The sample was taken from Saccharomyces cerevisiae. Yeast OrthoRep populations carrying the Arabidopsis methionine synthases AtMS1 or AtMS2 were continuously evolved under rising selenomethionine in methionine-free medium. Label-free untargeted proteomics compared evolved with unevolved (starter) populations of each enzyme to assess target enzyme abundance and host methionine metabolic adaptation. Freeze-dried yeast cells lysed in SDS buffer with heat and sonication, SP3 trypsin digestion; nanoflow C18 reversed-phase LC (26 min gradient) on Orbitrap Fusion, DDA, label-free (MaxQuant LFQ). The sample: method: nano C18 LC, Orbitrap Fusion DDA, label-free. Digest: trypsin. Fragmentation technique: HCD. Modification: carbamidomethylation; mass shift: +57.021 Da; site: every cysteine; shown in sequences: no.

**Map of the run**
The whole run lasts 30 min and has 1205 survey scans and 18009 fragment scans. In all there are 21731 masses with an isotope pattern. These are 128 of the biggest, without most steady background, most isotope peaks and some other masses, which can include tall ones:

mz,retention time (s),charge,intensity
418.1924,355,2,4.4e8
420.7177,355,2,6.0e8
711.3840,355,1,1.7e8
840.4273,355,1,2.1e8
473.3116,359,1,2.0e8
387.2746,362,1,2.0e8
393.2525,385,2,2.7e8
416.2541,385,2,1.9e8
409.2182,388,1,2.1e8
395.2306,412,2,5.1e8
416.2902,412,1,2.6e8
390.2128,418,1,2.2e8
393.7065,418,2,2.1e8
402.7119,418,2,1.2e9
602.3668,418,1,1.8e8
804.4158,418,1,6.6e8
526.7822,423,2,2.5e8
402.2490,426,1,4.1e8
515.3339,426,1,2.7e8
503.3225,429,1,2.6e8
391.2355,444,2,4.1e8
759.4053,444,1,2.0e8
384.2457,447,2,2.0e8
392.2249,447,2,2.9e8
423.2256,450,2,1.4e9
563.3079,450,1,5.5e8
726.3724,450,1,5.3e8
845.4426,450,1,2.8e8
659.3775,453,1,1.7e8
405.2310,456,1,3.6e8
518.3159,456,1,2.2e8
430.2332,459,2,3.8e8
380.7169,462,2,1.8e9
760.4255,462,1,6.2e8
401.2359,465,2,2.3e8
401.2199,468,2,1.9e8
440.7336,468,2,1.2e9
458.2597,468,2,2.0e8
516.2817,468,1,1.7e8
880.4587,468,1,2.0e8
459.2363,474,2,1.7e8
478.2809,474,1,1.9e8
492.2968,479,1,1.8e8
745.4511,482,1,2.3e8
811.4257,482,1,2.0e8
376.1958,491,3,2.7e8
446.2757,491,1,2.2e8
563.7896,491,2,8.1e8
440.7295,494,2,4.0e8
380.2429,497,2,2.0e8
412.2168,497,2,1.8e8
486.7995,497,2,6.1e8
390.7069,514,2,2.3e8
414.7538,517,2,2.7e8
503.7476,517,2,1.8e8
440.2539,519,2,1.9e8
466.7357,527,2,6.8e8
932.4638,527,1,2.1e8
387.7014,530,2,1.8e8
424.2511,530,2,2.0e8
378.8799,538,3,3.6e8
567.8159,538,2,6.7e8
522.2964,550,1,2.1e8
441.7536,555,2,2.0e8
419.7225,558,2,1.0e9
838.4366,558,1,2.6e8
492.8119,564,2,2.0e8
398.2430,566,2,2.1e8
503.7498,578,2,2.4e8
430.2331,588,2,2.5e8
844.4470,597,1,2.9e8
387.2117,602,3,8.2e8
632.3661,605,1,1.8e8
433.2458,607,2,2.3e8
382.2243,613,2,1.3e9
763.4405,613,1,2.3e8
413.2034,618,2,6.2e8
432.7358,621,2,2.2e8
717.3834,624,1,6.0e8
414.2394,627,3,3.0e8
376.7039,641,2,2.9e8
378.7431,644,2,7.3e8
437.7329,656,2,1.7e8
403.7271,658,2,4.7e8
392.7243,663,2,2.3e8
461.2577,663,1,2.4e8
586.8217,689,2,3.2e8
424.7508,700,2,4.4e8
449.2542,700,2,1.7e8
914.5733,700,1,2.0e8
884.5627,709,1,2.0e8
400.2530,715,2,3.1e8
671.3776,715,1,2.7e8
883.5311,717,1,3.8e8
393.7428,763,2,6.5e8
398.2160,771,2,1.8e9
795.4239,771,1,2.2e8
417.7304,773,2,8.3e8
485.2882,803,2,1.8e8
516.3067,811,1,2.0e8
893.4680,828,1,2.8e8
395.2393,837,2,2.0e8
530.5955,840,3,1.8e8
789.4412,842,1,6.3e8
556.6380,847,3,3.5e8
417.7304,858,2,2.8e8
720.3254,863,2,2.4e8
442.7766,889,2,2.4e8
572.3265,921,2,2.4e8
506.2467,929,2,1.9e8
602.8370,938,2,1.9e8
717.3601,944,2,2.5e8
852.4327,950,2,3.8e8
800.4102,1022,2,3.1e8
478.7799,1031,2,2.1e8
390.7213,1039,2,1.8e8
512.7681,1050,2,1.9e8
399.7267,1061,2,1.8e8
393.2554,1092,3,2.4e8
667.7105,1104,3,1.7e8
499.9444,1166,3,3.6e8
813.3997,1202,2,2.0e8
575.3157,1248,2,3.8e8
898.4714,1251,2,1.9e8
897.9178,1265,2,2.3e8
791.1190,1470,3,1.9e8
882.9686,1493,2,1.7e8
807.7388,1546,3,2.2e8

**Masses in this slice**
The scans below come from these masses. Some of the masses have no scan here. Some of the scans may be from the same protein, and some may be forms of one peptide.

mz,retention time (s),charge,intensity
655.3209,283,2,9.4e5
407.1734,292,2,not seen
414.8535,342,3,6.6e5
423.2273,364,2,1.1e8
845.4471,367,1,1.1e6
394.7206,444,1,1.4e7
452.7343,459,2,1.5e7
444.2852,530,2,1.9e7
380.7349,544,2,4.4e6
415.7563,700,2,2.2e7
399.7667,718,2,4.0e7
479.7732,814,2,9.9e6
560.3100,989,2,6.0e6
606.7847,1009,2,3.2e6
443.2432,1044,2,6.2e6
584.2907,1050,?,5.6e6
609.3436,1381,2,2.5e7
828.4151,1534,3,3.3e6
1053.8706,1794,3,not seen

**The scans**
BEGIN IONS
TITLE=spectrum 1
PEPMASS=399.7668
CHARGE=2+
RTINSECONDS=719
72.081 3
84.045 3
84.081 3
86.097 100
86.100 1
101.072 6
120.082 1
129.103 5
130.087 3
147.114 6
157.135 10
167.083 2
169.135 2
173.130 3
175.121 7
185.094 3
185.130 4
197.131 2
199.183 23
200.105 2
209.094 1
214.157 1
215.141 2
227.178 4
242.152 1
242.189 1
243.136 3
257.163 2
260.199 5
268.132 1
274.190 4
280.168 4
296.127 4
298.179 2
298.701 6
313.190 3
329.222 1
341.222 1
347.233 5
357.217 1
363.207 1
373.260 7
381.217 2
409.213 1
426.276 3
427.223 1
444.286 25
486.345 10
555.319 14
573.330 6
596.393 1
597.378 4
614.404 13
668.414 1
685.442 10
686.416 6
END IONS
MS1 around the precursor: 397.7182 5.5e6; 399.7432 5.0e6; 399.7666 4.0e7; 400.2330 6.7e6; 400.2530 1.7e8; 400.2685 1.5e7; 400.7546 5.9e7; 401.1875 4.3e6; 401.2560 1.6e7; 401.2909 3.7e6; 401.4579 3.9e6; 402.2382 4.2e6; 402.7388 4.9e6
Fragment annotation: 175.121 y1 +R | 274.190 y2 +V | 373.260 y3 +V | 486.345 y4 +L | 614.404 y5 +Q | 685.442 y6 +A | 185.130 b2 +LA | 313.190 b3 +Q | 426.276 b4 +L | 257.163 y2-NH3 | 597.378 y5-NH3 | 668.414 y6-NH3 | 157.135 a2 | 200.105 internal AQ | 214.157 internal QL-CO | 242.152 internal QL | 341.222 internal QLV | 72.081 imm(V) | 84.045 imm(Q-NH3) | 86.097 imm(L/I) | 101.072 imm(Q)
Top candidate: LAQLVVR [0.99]
Protein: Arginine biosynthesis bifunctional protein ArgJ, mitochondrial (ARG7, Q04728)

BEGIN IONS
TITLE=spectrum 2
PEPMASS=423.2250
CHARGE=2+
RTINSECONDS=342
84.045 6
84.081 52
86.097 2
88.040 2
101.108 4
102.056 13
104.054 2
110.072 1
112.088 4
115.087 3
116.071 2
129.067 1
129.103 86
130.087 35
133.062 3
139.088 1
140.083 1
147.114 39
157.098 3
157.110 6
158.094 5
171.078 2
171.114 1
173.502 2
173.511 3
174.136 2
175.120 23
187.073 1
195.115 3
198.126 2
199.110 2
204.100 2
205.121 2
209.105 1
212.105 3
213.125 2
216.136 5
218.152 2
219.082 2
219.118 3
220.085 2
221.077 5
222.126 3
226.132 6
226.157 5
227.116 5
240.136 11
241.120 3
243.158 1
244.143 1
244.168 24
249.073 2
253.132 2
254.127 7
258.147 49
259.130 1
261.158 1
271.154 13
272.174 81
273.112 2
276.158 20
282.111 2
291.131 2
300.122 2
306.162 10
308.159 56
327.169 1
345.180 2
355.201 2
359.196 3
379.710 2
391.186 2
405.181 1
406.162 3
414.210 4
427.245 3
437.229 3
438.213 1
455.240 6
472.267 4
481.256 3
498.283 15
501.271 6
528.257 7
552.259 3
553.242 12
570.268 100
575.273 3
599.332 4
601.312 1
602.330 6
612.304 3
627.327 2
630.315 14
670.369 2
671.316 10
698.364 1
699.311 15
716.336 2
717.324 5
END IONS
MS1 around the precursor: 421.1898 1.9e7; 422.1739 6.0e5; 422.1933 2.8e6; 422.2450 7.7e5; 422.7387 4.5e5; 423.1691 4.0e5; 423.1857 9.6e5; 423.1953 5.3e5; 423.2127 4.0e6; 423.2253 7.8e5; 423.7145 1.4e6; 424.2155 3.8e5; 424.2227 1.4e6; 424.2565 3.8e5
Fragment annotation: 147.114 y1 +K | 244.168 y2 +P | 501.271 y5 +GAE | 630.315 y6 +E | 379.710 y7++ +K | 216.136 b2 +SK | 345.180 b3 +E | 129.103 y1-H2O | 130.087 y1-NH3 | 226.157 y2-H2O | 355.201 y3-H2O | 612.304 y6-H2O | 198.126 b2-H2O | 199.110 b2-NH3 | 327.169 b3-H2O | 84.045 imm(E-H2O) | 84.081 imm(K-NH3) | 101.108 imm(K) | 102.056 imm(E)
Top candidate: SKEGAEPK [0.99]
Protein: Phenylalanine--tRNA ligase beta subunit (FRS1, P15624)

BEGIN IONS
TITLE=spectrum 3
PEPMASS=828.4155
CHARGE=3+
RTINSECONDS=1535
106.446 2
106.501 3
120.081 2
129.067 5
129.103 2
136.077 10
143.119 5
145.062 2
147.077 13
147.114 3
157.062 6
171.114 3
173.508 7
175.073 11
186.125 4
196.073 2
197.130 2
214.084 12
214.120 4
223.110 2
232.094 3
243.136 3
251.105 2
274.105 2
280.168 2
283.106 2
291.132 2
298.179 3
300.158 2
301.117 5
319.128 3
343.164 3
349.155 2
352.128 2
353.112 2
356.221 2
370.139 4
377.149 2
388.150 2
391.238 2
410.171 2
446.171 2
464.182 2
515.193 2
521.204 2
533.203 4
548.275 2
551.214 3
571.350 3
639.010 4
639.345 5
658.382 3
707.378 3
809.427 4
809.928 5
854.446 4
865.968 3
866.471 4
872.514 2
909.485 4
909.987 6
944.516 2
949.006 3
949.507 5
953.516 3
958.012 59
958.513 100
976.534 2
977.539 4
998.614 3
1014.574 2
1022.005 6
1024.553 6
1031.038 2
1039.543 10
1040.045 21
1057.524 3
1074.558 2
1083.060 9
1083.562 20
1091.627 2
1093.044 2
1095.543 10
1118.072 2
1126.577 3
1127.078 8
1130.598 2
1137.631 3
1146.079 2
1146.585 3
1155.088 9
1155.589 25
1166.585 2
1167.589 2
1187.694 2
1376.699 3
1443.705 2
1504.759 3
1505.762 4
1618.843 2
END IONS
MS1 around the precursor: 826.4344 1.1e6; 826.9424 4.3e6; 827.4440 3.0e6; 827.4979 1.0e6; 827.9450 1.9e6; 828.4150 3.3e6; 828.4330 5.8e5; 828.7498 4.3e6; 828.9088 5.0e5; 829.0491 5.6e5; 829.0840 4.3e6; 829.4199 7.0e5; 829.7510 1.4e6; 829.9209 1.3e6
Fragment annotation: -
Top candidate: no reliable match

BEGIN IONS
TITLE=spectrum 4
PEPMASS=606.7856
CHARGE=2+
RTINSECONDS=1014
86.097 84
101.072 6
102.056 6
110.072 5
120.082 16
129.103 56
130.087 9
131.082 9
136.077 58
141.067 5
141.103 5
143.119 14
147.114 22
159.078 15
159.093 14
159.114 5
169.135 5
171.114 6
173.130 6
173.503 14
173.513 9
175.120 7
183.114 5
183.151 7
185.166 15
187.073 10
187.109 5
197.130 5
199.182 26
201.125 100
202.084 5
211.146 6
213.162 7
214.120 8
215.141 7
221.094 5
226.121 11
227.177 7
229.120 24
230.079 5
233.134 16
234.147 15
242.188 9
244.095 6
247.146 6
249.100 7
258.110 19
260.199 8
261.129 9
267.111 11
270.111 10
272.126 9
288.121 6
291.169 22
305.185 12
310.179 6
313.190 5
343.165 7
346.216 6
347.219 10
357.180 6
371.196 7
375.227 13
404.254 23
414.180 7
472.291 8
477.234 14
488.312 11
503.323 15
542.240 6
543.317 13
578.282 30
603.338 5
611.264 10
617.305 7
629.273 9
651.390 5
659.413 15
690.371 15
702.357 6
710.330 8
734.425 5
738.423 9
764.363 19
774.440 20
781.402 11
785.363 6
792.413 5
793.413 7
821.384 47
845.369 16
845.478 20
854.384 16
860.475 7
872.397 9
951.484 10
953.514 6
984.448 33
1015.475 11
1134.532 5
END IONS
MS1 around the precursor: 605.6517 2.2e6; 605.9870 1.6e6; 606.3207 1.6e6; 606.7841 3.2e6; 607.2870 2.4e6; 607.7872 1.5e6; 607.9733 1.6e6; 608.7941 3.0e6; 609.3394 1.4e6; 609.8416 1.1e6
Fragment annotation: 147.114 y1 +K | 234.147 y2 +S | 305.185 y3 +A | 477.234 y5 +GD | 578.282 y6 +T | 764.363 y7 +W | 821.384 y8 +G | 984.448 y9 +Y | 229.120 b2 +DI | 129.103 y1-H2O | 130.087 y1-NH3 | 201.125 a2 | 244.095 internal GDA | 86.097 imm(L/I) | 136.077 imm(Y) | 159.093 imm(W)
Top candidate: DIYGWTGDASK [0.99]
Protein: Hexokinase-1 (HXK1, P04806)

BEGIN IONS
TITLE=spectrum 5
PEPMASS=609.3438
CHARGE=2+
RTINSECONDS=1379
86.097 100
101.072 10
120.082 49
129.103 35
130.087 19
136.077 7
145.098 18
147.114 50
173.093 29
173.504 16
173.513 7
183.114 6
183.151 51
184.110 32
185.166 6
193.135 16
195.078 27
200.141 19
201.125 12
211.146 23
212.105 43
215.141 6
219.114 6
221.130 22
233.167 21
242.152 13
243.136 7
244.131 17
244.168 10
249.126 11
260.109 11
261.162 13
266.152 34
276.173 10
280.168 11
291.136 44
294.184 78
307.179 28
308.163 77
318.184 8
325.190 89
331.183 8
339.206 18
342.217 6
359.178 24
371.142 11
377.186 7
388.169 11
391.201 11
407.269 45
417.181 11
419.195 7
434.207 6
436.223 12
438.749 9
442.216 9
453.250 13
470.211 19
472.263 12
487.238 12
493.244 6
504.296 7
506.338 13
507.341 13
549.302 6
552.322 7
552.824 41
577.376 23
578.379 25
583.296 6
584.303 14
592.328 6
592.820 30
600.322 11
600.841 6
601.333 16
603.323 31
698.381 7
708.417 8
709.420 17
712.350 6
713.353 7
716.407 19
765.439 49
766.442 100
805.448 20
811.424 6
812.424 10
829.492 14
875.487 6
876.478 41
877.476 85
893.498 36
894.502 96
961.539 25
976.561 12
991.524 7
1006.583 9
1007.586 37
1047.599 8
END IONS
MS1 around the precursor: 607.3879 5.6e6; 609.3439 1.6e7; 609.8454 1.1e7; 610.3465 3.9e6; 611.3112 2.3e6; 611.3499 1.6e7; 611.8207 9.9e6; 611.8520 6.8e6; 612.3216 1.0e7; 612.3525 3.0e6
Fragment annotation: 147.114 y1 +K | 294.184 y2 +F | 407.269 y3 +I | 506.338 y4 +V | 577.376 y5 +A | 708.417 y6 +M | 765.439 y7 +G | 893.498 y8 +Q | 1006.583 y9 +I | 552.322 y10++ +P | 212.105 b2 +NP | 325.190 b3 +I | 453.250 b4 +Q | 712.350 b7 +GMA | 811.424 b8 +V | 129.103 y1-H2O | 130.087 y1-NH3 | 276.173 y2-H2O | 876.478 y8-NH3 | 195.078 b2-NH3 | 307.179 b3-H2O | 308.163 b3-NH3 | 436.223 b4-NH3 | 493.244 b5-NH3 | 184.110 a2 | 260.109 internal GMA | 339.206 internal PIQ | 359.178 internal GMAV | 388.169 internal QGMA | 86.097 imm(L/I) | 101.072 imm(Q) | 120.082 imm(F)
Top candidate: NPIQGMAVIFK [0.99]
Protein: Mitochondrial oxaloacetate transport protein (OAC1, P32332)

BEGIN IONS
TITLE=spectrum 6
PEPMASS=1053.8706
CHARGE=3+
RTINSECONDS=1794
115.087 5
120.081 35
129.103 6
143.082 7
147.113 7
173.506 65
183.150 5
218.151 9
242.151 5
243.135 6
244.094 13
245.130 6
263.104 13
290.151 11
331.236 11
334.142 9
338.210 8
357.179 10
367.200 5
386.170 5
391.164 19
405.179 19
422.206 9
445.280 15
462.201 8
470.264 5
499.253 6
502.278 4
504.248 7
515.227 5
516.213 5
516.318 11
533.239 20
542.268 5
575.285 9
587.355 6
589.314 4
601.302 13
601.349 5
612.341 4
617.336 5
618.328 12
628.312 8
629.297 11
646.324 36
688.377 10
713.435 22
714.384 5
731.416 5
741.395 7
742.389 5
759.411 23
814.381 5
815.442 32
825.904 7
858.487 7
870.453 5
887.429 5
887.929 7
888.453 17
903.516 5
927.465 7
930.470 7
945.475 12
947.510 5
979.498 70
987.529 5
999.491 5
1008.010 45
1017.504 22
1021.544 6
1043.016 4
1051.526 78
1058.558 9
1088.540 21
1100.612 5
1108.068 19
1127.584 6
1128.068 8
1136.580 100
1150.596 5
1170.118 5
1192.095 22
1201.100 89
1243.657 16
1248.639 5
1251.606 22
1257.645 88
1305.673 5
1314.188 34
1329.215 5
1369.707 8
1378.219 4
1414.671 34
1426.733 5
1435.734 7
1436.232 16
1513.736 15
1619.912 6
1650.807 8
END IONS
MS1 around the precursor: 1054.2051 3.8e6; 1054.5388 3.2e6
Fragment annotation: 147.113 y1 +K | 218.151 y2 +A | 331.236 y3 +L | 445.280 y4 +N | 516.318 y5 +A | 587.355 y6 +A | 815.442 y9 +GGN | 930.470 y10 +D | 1017.504 y11 +S | 1088.540 y12 +A | 1251.606 y13 +Y | 1414.671 y14 +Y | 1513.736 y15 +V | 1650.807 y16 +H | 825.904 y16++ | 979.498 y19++ +PPL | 1008.010 y20++ +G | 1051.526 y21++ +S | 1108.068 y22++ +L | 1136.580 y23++ +G | 1201.100 y24++ +E | 1257.645 y25++ +L | 1314.188 y26++ +L | 1378.219 y27++ +Q | 1435.734 y28++ +D | 143.082 b2 +AA | 290.151 b3 +F | 405.179 b4 +D | 533.239 b5 +Q | 646.324 b6 +L | 759.411 b7 +L | 888.453 b8 +E | 945.475 b9 +G | 1058.558 b10 +L | 129.103 y1-H2O | 999.491 y11-H2O | 1043.016 y21-NH3++ | 1128.068 y23-NH3++ | 1192.095 y24-H2O++ | 1248.639 y25-H2O++ | 1305.673 y26-NH3++ | 1369.707 y27-NH3++ | 1426.733 y28-H2O++ | 515.227 b5-H2O | 516.213 b5-NH3 | 628.312 b6-H2O | 629.297 b6-NH3 | 741.395 b7-H2O | 742.389 b7-NH3 | 927.465 b9-H2O | 1127.584 b11-H2O | 115.087 a2 | 618.328 a6 | 731.416 a7 | 242.151 internal QL | 243.135 internal LE | 244.094 internal DQ | 263.104 internal FD | 334.142 internal AFD | 357.179 internal DQL | 391.164 internal FDQ | 462.201 internal AFDQ | 470.264 internal DQLL | 504.248 internal FDQL | 120.081 imm(F) | 1436.232 y28++ 13C
Top candidate: AAFDQLLEGLSGPPLHVYYASDGGNAANLAK [0.99]
Protein: Sulfite reductase [NADPH] subunit beta (MET5, P47169)

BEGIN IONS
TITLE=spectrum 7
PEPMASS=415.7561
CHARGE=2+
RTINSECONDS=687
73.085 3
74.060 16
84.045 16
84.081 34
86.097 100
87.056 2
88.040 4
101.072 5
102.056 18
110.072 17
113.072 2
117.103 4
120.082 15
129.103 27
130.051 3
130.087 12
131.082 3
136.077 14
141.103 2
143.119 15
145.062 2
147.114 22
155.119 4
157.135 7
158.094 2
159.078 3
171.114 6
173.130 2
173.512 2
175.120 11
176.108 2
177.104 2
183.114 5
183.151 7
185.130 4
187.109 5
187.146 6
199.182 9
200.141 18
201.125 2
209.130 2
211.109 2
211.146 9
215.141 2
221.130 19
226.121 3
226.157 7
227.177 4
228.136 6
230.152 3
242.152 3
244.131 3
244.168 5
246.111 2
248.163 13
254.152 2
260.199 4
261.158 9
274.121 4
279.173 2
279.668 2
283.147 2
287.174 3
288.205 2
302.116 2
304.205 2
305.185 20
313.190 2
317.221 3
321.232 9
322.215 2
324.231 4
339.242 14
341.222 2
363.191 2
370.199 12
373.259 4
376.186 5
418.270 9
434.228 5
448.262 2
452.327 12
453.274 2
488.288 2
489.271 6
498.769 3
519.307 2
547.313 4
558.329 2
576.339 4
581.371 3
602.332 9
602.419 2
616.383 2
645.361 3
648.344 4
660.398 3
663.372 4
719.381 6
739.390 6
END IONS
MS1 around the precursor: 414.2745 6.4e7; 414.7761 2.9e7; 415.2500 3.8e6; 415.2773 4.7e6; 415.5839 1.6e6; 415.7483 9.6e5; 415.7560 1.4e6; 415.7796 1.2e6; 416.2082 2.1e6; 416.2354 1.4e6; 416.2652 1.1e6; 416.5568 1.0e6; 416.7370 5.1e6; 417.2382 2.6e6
Fragment annotation: 147.114 y1 +K | 248.163 y2 +T | 363.191 y3 +D | 434.228 y4 +A | 547.313 y5 +I | 660.398 y6 +I | 171.114 b2 +GI | 129.103 y1-H2O | 130.087 y1-NH3 | 230.152 y2-H2O | 143.119 a2 | 74.060 imm(T) | 84.081 imm(K-NH3) | 86.097 imm(L/I) | 88.040 imm(D)
Top candidate: GIIIADTK [0.99]
Protein: Phosphoribosylaminoimidazole-succinocarboxamide synthase (ADE1, P27616)

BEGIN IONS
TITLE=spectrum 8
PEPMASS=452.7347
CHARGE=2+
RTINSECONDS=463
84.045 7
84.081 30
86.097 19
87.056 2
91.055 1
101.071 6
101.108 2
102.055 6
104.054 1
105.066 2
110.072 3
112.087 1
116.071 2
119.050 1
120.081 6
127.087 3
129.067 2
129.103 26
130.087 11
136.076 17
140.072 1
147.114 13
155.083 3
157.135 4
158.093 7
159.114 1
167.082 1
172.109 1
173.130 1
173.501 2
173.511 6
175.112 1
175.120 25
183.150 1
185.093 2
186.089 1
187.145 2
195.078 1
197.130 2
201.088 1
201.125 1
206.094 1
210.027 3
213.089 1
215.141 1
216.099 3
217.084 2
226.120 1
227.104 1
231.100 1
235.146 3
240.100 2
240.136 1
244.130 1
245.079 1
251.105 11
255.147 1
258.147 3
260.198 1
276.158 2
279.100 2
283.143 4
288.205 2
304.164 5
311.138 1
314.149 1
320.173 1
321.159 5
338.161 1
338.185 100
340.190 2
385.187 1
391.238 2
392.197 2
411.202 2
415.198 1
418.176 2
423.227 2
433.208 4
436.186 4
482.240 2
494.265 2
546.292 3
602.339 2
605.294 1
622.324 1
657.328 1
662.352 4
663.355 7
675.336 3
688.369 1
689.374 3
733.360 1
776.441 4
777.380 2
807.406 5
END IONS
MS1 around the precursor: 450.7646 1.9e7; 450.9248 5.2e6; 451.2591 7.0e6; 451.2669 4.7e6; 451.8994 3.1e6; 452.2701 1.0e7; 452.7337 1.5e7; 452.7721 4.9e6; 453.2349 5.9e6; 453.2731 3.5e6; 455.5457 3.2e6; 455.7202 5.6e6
Fragment annotation: 147.114 y1 +K | 276.158 y2 +E | 423.227 y3 +F | 494.265 y4 +A | 622.324 y5 +Q | 807.406 y7 +GQ | 155.083 b2 +PG | 283.143 b3 +Q | 411.202 b4 +Q | 482.240 b5 +A | 129.103 y1-H2O | 130.087 y1-NH3 | 258.147 y2-H2O | 605.294 y5-NH3 | 733.360 y6-NH3 | 127.087 a2 | 255.147 a3 | 84.045 imm(E-H2O) | 84.081 imm(K-NH3) | 101.071 imm(Q) | 101.108 imm(K) | 102.055 imm(E) | 120.081 imm(F)
Top candidate: PGQQAFEK [0.90]
Protein: Hexokinase-1 (HXK1, P04806)

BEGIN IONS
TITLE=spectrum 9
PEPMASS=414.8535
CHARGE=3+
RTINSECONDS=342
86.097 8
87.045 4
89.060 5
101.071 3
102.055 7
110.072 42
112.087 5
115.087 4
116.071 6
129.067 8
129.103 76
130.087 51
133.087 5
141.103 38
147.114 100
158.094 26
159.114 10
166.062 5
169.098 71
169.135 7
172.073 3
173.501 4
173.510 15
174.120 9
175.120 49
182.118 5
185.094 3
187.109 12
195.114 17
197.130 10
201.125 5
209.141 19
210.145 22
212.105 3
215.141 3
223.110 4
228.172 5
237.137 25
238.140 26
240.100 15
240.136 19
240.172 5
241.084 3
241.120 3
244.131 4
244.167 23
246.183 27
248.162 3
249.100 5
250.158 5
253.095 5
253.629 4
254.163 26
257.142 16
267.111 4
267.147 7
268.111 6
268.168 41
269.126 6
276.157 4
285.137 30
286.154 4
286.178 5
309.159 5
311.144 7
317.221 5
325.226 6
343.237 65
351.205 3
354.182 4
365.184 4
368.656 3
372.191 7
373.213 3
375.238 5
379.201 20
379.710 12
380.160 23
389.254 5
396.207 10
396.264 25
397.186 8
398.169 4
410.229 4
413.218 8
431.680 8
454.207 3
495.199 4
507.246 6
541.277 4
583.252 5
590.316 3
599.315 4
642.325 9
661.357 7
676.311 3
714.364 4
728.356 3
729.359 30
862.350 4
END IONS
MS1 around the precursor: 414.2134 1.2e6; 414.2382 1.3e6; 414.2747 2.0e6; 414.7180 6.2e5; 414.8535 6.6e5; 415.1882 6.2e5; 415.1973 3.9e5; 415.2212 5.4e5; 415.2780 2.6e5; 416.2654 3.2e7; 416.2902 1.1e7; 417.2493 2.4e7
Fragment annotation: 147.114 y1 +K | 276.157 y2 +E | 507.246 y5 +GSS | 495.199 y9++ | 254.163 b2 +RP | 253.629 b4++ +HD | 311.144 b5++ +D | 368.656 b6++ +D | 129.103 y1-H2O | 130.087 y1-NH3 | 237.137 b2-NH3 | 373.213 b3-H2O | 187.109 b3-H2O++ | 862.350 b8-H2O | 431.680 b8-H2O++ | 102.055 imm(E) | 110.072 imm(H) | 112.087 imm(R-NH3)
Top candidate: RPHDDDGSSEK [0.99]
Protein: High mobility group protein 1 (HMO1, Q03973)

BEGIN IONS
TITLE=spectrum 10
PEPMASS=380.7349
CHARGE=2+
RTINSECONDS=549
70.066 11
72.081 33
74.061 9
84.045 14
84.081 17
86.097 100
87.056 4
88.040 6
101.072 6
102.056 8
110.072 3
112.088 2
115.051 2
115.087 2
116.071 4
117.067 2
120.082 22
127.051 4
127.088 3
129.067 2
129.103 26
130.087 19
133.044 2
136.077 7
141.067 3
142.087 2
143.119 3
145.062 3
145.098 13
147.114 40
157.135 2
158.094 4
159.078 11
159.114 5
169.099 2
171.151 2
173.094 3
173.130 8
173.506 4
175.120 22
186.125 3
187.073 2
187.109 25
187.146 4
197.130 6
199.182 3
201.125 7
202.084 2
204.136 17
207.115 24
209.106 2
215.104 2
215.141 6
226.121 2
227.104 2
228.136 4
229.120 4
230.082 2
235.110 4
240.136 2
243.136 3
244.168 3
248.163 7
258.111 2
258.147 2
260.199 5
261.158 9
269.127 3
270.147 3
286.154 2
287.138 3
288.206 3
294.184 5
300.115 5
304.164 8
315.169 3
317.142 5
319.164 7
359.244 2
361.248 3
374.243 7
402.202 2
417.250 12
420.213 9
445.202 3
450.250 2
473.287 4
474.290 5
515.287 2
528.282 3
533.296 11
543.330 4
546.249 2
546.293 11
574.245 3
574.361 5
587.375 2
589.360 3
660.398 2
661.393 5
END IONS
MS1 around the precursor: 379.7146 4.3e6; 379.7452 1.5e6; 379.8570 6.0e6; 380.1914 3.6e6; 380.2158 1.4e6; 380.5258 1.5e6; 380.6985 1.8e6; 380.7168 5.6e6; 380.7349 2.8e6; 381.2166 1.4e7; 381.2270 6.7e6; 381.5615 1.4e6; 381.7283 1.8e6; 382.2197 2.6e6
Fragment annotation: 147.114 y1 +K | 204.136 y2 +G | 261.158 y3 +G | 374.243 y4 +I | 244.168 y5++ +I | 574.361 y6 +S | 661.393 y7 +S | 187.109 b2 +VS | 129.103 y1-H2O | 130.087 y1-NH3 | 186.125 y2-H2O | 169.099 b2-H2O | 159.114 a2 | 228.136 internal IGG | 72.081 imm(V) | 84.081 imm(K-NH3) | 86.097 imm(L/I)
Top candidate: VSSIIGGK [0.99]
Protein: Alanine--tRNA ligase, mitochondrial (ALA1, P40825)

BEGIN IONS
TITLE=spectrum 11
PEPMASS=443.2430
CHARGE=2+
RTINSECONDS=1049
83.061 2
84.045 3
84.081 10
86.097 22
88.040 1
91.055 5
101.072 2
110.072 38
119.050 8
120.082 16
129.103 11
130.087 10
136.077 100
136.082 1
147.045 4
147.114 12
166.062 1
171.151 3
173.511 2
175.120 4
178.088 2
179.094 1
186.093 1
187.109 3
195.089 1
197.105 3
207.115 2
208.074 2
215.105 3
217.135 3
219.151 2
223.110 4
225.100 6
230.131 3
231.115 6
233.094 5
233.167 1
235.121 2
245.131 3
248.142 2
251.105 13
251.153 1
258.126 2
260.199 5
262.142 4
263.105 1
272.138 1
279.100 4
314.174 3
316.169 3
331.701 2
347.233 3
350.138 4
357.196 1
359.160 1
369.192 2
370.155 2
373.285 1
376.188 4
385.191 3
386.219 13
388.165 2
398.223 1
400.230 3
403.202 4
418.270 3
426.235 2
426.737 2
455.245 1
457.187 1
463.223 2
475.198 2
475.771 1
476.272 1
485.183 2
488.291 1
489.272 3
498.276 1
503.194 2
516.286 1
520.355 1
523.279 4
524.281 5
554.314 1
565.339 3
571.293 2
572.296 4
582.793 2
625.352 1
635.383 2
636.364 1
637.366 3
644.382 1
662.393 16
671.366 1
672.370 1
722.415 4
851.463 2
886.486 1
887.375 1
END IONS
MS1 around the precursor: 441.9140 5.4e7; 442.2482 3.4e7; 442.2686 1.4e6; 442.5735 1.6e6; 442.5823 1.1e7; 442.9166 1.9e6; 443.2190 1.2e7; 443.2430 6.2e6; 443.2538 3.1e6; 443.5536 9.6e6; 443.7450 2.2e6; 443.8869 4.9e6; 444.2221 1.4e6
Fragment annotation: 147.114 y1 +K | 260.199 y2 +L | 373.285 y3 +L | 520.355 y4 +F | 635.383 y5 +D | 722.415 y6 +S | 251.105 b2 +YS | 129.103 y1-H2O | 130.087 y1-NH3 | 233.094 b2-H2O | 223.110 a2 | 263.105 internal DF | 350.138 internal SDF | 376.188 internal DFL | 463.223 internal SDFL | 489.272 internal DFLL | 84.081 imm(K-NH3) | 86.097 imm(L/I) | 88.040 imm(D) | 120.082 imm(F) | 136.077 imm(Y)
Top candidate: YSDFLLK [0.99]
Protein: Protein ERP2 (ERP2, P39704)

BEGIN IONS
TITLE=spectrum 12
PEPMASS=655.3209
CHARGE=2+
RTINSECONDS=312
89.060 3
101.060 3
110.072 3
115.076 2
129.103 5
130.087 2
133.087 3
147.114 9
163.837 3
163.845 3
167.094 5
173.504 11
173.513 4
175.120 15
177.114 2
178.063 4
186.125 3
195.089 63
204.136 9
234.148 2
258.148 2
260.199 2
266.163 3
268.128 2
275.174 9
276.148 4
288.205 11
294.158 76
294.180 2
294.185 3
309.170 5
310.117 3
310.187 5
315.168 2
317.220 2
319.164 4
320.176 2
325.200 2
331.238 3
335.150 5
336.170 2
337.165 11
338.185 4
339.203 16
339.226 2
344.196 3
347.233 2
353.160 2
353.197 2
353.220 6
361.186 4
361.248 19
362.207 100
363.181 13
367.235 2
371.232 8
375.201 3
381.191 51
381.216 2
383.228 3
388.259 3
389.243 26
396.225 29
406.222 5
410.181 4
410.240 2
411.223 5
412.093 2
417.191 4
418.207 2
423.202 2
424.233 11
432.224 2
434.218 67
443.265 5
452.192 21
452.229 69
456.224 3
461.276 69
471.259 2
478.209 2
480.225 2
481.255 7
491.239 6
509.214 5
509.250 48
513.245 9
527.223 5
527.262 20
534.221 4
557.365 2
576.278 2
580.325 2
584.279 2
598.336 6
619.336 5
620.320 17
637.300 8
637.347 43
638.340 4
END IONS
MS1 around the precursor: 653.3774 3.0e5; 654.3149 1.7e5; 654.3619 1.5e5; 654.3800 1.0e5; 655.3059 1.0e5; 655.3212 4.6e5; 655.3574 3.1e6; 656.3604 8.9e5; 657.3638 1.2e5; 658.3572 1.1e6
Fragment annotation: -
Top candidate: unassigned

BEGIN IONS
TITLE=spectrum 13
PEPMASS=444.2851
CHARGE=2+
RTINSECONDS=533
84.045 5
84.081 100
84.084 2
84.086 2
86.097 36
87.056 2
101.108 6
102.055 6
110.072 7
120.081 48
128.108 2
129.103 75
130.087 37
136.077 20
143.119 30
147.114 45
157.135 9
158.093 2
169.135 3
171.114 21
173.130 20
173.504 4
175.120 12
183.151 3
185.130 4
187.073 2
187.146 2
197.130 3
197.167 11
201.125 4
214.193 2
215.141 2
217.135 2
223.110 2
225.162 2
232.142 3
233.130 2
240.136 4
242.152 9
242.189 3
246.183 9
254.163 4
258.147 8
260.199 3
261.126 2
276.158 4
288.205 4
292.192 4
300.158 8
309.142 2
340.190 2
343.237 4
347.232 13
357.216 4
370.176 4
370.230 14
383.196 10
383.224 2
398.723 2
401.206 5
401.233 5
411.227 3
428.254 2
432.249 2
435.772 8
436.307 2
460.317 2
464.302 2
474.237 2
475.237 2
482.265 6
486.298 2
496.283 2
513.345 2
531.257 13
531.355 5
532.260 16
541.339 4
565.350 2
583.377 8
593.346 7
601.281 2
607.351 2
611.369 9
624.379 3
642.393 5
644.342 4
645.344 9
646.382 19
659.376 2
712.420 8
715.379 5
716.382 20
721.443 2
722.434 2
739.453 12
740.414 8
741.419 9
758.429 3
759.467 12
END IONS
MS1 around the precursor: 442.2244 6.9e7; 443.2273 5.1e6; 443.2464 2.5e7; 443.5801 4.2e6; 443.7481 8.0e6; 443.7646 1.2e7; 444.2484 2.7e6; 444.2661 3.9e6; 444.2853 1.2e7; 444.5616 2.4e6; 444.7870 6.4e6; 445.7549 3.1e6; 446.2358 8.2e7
Fragment annotation: 147.114 y1 +K | 246.183 y2 +V | 347.232 y3 +T | 460.317 y4 +I | 531.355 y5 +A | 646.382 y6 +D | 759.467 y7 +I | 242.189 b2 +KI | 357.216 b3 +D | 428.254 b4 +A | 541.339 b5 +I | 642.393 b6 +T | 129.103 y1-H2O | 130.087 y1-NH3 | 513.345 y5-H2O | 225.162 b2-NH3 | 340.190 b3-NH3 | 411.227 b4-NH3 | 624.379 b6-H2O | 101.108 a1 | 214.193 a2 | 435.772 p-NH3++ | 300.158 internal IDA | 401.206 internal DAIT | 84.081 imm(K-NH3) | 86.097 imm(L/I)
Top candidate: KIDAITVK [0.99]
Protein: Cytochrome b-c1 complex subunit 1, mitochondrial (COR1, P07256)

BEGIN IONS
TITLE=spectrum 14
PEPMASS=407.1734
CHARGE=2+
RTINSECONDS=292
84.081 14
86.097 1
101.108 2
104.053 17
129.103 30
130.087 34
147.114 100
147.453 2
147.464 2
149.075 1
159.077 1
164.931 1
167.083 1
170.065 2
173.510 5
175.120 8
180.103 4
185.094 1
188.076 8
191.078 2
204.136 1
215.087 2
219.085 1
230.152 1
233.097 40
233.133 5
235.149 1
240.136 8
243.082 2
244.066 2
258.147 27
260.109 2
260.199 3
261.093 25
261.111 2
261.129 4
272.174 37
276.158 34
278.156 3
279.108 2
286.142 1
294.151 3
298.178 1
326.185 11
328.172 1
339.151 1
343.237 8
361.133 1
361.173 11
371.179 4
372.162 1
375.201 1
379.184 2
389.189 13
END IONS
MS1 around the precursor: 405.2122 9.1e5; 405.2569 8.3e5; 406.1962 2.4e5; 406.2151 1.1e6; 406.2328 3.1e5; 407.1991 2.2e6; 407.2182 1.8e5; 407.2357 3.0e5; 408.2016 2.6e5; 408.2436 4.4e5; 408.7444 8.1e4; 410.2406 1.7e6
Fragment annotation: -
Top candidate: not identified

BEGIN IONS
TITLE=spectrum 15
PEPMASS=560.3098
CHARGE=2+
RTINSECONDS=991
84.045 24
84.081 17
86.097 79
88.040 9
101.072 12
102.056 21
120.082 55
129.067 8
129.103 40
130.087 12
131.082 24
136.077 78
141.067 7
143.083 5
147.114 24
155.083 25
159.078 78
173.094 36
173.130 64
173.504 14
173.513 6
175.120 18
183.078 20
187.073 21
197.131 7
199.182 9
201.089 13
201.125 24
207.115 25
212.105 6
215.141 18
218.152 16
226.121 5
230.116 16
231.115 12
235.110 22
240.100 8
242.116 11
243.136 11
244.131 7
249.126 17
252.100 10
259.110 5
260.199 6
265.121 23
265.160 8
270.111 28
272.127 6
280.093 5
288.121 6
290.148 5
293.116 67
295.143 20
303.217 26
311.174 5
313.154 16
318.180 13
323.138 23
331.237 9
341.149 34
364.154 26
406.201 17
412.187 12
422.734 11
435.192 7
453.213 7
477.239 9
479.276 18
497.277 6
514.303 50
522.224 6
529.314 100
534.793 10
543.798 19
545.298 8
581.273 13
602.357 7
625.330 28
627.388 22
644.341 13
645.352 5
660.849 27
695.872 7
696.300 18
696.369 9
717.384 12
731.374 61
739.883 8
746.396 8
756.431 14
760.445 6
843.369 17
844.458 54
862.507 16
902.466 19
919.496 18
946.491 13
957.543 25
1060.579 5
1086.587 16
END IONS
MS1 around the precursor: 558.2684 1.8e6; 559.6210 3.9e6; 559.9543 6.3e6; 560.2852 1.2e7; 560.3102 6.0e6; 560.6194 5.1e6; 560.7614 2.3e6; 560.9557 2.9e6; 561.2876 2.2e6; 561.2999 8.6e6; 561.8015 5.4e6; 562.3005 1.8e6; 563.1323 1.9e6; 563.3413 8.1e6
Fragment annotation: 147.114 y1 +K | 318.180 y3 +NG | 514.303 y5 +PV | 627.388 y6 +L | 756.431 y7 +E | 919.496 y8 +Y | 201.125 b2 +SL | 129.103 y1-H2O | 130.087 y1-NH3 | 497.277 y5-NH3 | 902.466 y8-NH3 | 173.130 a2 | 311.174 internal PVN | 406.201 internal LYE | 84.045 imm(E-H2O) | 84.081 imm(K-NH3) | 86.097 imm(L/I) | 102.056 imm(E) | 136.077 imm(Y)
Top candidate: SLYELPVNGK [0.98]
Protein: Pyridoxal 5'-phosphate synthase subunit SNO1 (SNO1, Q03144)

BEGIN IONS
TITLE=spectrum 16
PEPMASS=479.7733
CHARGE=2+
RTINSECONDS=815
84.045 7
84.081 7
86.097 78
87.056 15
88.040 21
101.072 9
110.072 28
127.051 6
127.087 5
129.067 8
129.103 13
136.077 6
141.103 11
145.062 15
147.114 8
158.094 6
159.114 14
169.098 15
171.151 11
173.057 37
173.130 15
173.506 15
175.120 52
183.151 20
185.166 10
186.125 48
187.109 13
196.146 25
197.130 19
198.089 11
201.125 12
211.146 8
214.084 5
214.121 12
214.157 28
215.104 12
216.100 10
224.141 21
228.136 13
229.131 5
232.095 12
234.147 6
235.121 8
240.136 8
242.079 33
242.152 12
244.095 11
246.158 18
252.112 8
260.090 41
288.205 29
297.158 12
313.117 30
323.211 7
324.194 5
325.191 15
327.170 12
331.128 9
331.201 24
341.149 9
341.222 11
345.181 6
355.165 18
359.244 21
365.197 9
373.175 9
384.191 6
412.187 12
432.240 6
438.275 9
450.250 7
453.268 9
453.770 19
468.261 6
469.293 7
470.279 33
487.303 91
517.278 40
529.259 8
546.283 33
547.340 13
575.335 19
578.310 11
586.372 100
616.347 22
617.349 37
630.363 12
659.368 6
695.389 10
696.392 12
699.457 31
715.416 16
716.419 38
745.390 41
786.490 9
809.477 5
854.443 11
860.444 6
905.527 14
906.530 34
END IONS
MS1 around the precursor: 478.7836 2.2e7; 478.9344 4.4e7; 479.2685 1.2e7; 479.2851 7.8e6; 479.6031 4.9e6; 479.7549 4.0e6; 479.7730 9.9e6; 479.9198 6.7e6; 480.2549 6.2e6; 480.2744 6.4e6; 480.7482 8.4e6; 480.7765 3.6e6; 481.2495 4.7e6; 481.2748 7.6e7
Fragment annotation: 175.120 y1 +R | 246.158 y2 +A | 359.244 y3 +I | 487.303 y4 +Q | 586.372 y5 +V | 699.457 y6 +L | 786.490 y7 +S | 173.057 b2 +DG | 260.090 b3 +S | 373.175 b4 +L | 158.094 y1-NH3 | 229.131 y2-NH3 | 469.293 y4-H2O | 470.279 y4-NH3 | 242.079 b3-H2O | 355.165 b4-H2O | 88.040 a1 | 145.062 a2 | 232.095 a3 | 345.181 a4 | 84.045 imm(Q-NH3) | 86.097 imm(L/I) | 101.072 imm(Q)
Top candidate: DGSLVQIAR [0.99]
Protein: Aminomethyltransferase, mitochondrial (GCV1, P48015)
Probable co-eluting peptide: QLVVGGLDR, 2+, precursor 478.78. Ions: 242.152 b2 | 341.222 b3 | 517.278 y5 | 616.347 y6 | 715.416 y7

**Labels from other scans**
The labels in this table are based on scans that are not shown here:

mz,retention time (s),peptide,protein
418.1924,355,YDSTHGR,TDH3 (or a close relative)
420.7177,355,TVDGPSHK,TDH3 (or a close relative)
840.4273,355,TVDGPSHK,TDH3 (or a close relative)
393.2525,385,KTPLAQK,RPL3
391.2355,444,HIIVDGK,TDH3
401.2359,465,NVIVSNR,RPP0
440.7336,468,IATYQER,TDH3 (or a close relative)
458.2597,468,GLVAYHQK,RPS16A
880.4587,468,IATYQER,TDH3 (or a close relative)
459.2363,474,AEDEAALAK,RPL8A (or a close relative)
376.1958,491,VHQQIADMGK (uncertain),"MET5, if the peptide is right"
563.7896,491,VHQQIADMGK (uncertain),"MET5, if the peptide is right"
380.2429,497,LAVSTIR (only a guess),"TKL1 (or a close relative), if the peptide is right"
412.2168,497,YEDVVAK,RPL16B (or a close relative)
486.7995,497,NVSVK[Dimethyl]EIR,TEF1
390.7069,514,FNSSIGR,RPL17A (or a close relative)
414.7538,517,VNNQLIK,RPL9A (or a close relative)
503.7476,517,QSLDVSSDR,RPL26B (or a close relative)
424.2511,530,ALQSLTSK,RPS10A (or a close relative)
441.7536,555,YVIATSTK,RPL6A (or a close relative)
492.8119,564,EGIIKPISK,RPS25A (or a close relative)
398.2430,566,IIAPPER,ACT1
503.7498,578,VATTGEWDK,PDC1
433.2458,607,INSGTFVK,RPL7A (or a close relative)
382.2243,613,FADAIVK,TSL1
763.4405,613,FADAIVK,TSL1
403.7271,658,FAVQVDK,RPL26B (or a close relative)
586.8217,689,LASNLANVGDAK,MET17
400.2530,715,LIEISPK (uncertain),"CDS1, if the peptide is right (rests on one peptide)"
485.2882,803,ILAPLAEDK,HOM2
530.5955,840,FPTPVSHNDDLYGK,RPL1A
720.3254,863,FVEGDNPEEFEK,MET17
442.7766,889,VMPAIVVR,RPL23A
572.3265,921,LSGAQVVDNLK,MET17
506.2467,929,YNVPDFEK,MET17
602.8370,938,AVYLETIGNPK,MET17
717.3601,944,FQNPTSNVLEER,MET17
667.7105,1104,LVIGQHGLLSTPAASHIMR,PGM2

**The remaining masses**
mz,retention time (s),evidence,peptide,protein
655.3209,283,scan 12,unknown,-
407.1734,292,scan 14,unknown,-
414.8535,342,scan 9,RPHDDDGSSEK,HMO1
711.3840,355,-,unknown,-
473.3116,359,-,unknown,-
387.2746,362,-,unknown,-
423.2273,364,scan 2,SKEGAEPK,FRS1
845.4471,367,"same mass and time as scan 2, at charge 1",SKEGAEPK,FRS1
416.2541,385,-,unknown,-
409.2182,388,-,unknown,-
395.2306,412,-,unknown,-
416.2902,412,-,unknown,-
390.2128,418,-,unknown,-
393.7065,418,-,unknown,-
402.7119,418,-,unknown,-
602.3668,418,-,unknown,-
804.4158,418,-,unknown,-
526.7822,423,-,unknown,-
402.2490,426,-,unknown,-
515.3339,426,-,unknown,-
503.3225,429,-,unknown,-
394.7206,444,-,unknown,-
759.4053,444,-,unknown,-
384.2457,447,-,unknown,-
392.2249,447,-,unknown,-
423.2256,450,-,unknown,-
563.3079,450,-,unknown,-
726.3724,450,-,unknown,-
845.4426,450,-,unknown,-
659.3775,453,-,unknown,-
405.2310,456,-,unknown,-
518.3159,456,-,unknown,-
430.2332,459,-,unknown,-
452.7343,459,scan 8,PGQQAFEK,HXK1
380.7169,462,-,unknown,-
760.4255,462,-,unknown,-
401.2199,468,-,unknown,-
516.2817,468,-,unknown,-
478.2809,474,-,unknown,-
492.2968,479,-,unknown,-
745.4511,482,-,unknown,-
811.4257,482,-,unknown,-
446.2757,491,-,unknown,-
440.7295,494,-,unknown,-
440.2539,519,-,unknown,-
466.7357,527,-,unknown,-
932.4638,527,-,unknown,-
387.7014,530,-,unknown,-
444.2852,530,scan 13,KIDAITVK,COR1
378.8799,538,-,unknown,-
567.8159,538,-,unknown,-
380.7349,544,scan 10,VSSIIGGK,ALA1
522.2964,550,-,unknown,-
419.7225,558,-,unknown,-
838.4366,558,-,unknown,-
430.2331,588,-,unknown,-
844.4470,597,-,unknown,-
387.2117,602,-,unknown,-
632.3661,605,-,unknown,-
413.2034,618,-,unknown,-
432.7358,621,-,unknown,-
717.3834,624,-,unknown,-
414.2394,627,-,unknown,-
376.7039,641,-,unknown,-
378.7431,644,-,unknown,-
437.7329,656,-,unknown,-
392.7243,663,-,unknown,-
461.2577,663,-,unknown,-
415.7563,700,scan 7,GIIIADTK,ADE1
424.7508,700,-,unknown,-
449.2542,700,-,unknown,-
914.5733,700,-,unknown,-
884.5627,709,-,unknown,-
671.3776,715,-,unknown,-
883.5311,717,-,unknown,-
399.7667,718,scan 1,LAQLVVR,ARG7
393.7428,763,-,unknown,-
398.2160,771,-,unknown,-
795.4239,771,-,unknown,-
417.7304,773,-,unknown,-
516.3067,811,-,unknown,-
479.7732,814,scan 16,DGSLVQIAR,GCV1
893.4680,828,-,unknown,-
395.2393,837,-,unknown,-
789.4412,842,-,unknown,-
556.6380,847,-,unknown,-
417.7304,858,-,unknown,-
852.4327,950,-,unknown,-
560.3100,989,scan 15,SLYELPVNGK,SNO1
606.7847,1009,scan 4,DIYGWTGDASK,HXK1
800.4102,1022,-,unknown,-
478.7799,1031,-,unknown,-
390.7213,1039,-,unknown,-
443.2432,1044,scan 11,YSDFLLK,ERP2
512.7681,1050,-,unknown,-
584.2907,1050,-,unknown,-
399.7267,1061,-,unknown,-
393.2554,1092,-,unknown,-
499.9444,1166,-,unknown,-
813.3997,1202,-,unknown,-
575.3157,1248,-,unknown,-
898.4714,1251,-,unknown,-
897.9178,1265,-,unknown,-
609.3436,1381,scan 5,NPIQGMAVIFK,OAC1
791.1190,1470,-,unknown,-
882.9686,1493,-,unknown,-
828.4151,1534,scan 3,unknown,-
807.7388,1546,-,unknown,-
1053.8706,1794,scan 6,AAFDQLLEGLSGPPLHVYYASDGGNAANLAK,MET5

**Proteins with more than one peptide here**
- Scans 4 and 8: 2 peptides of Hexokinase-1 (HXK1, P04806). These scans cover residues 296-303 and 437-447 of its 485 residues.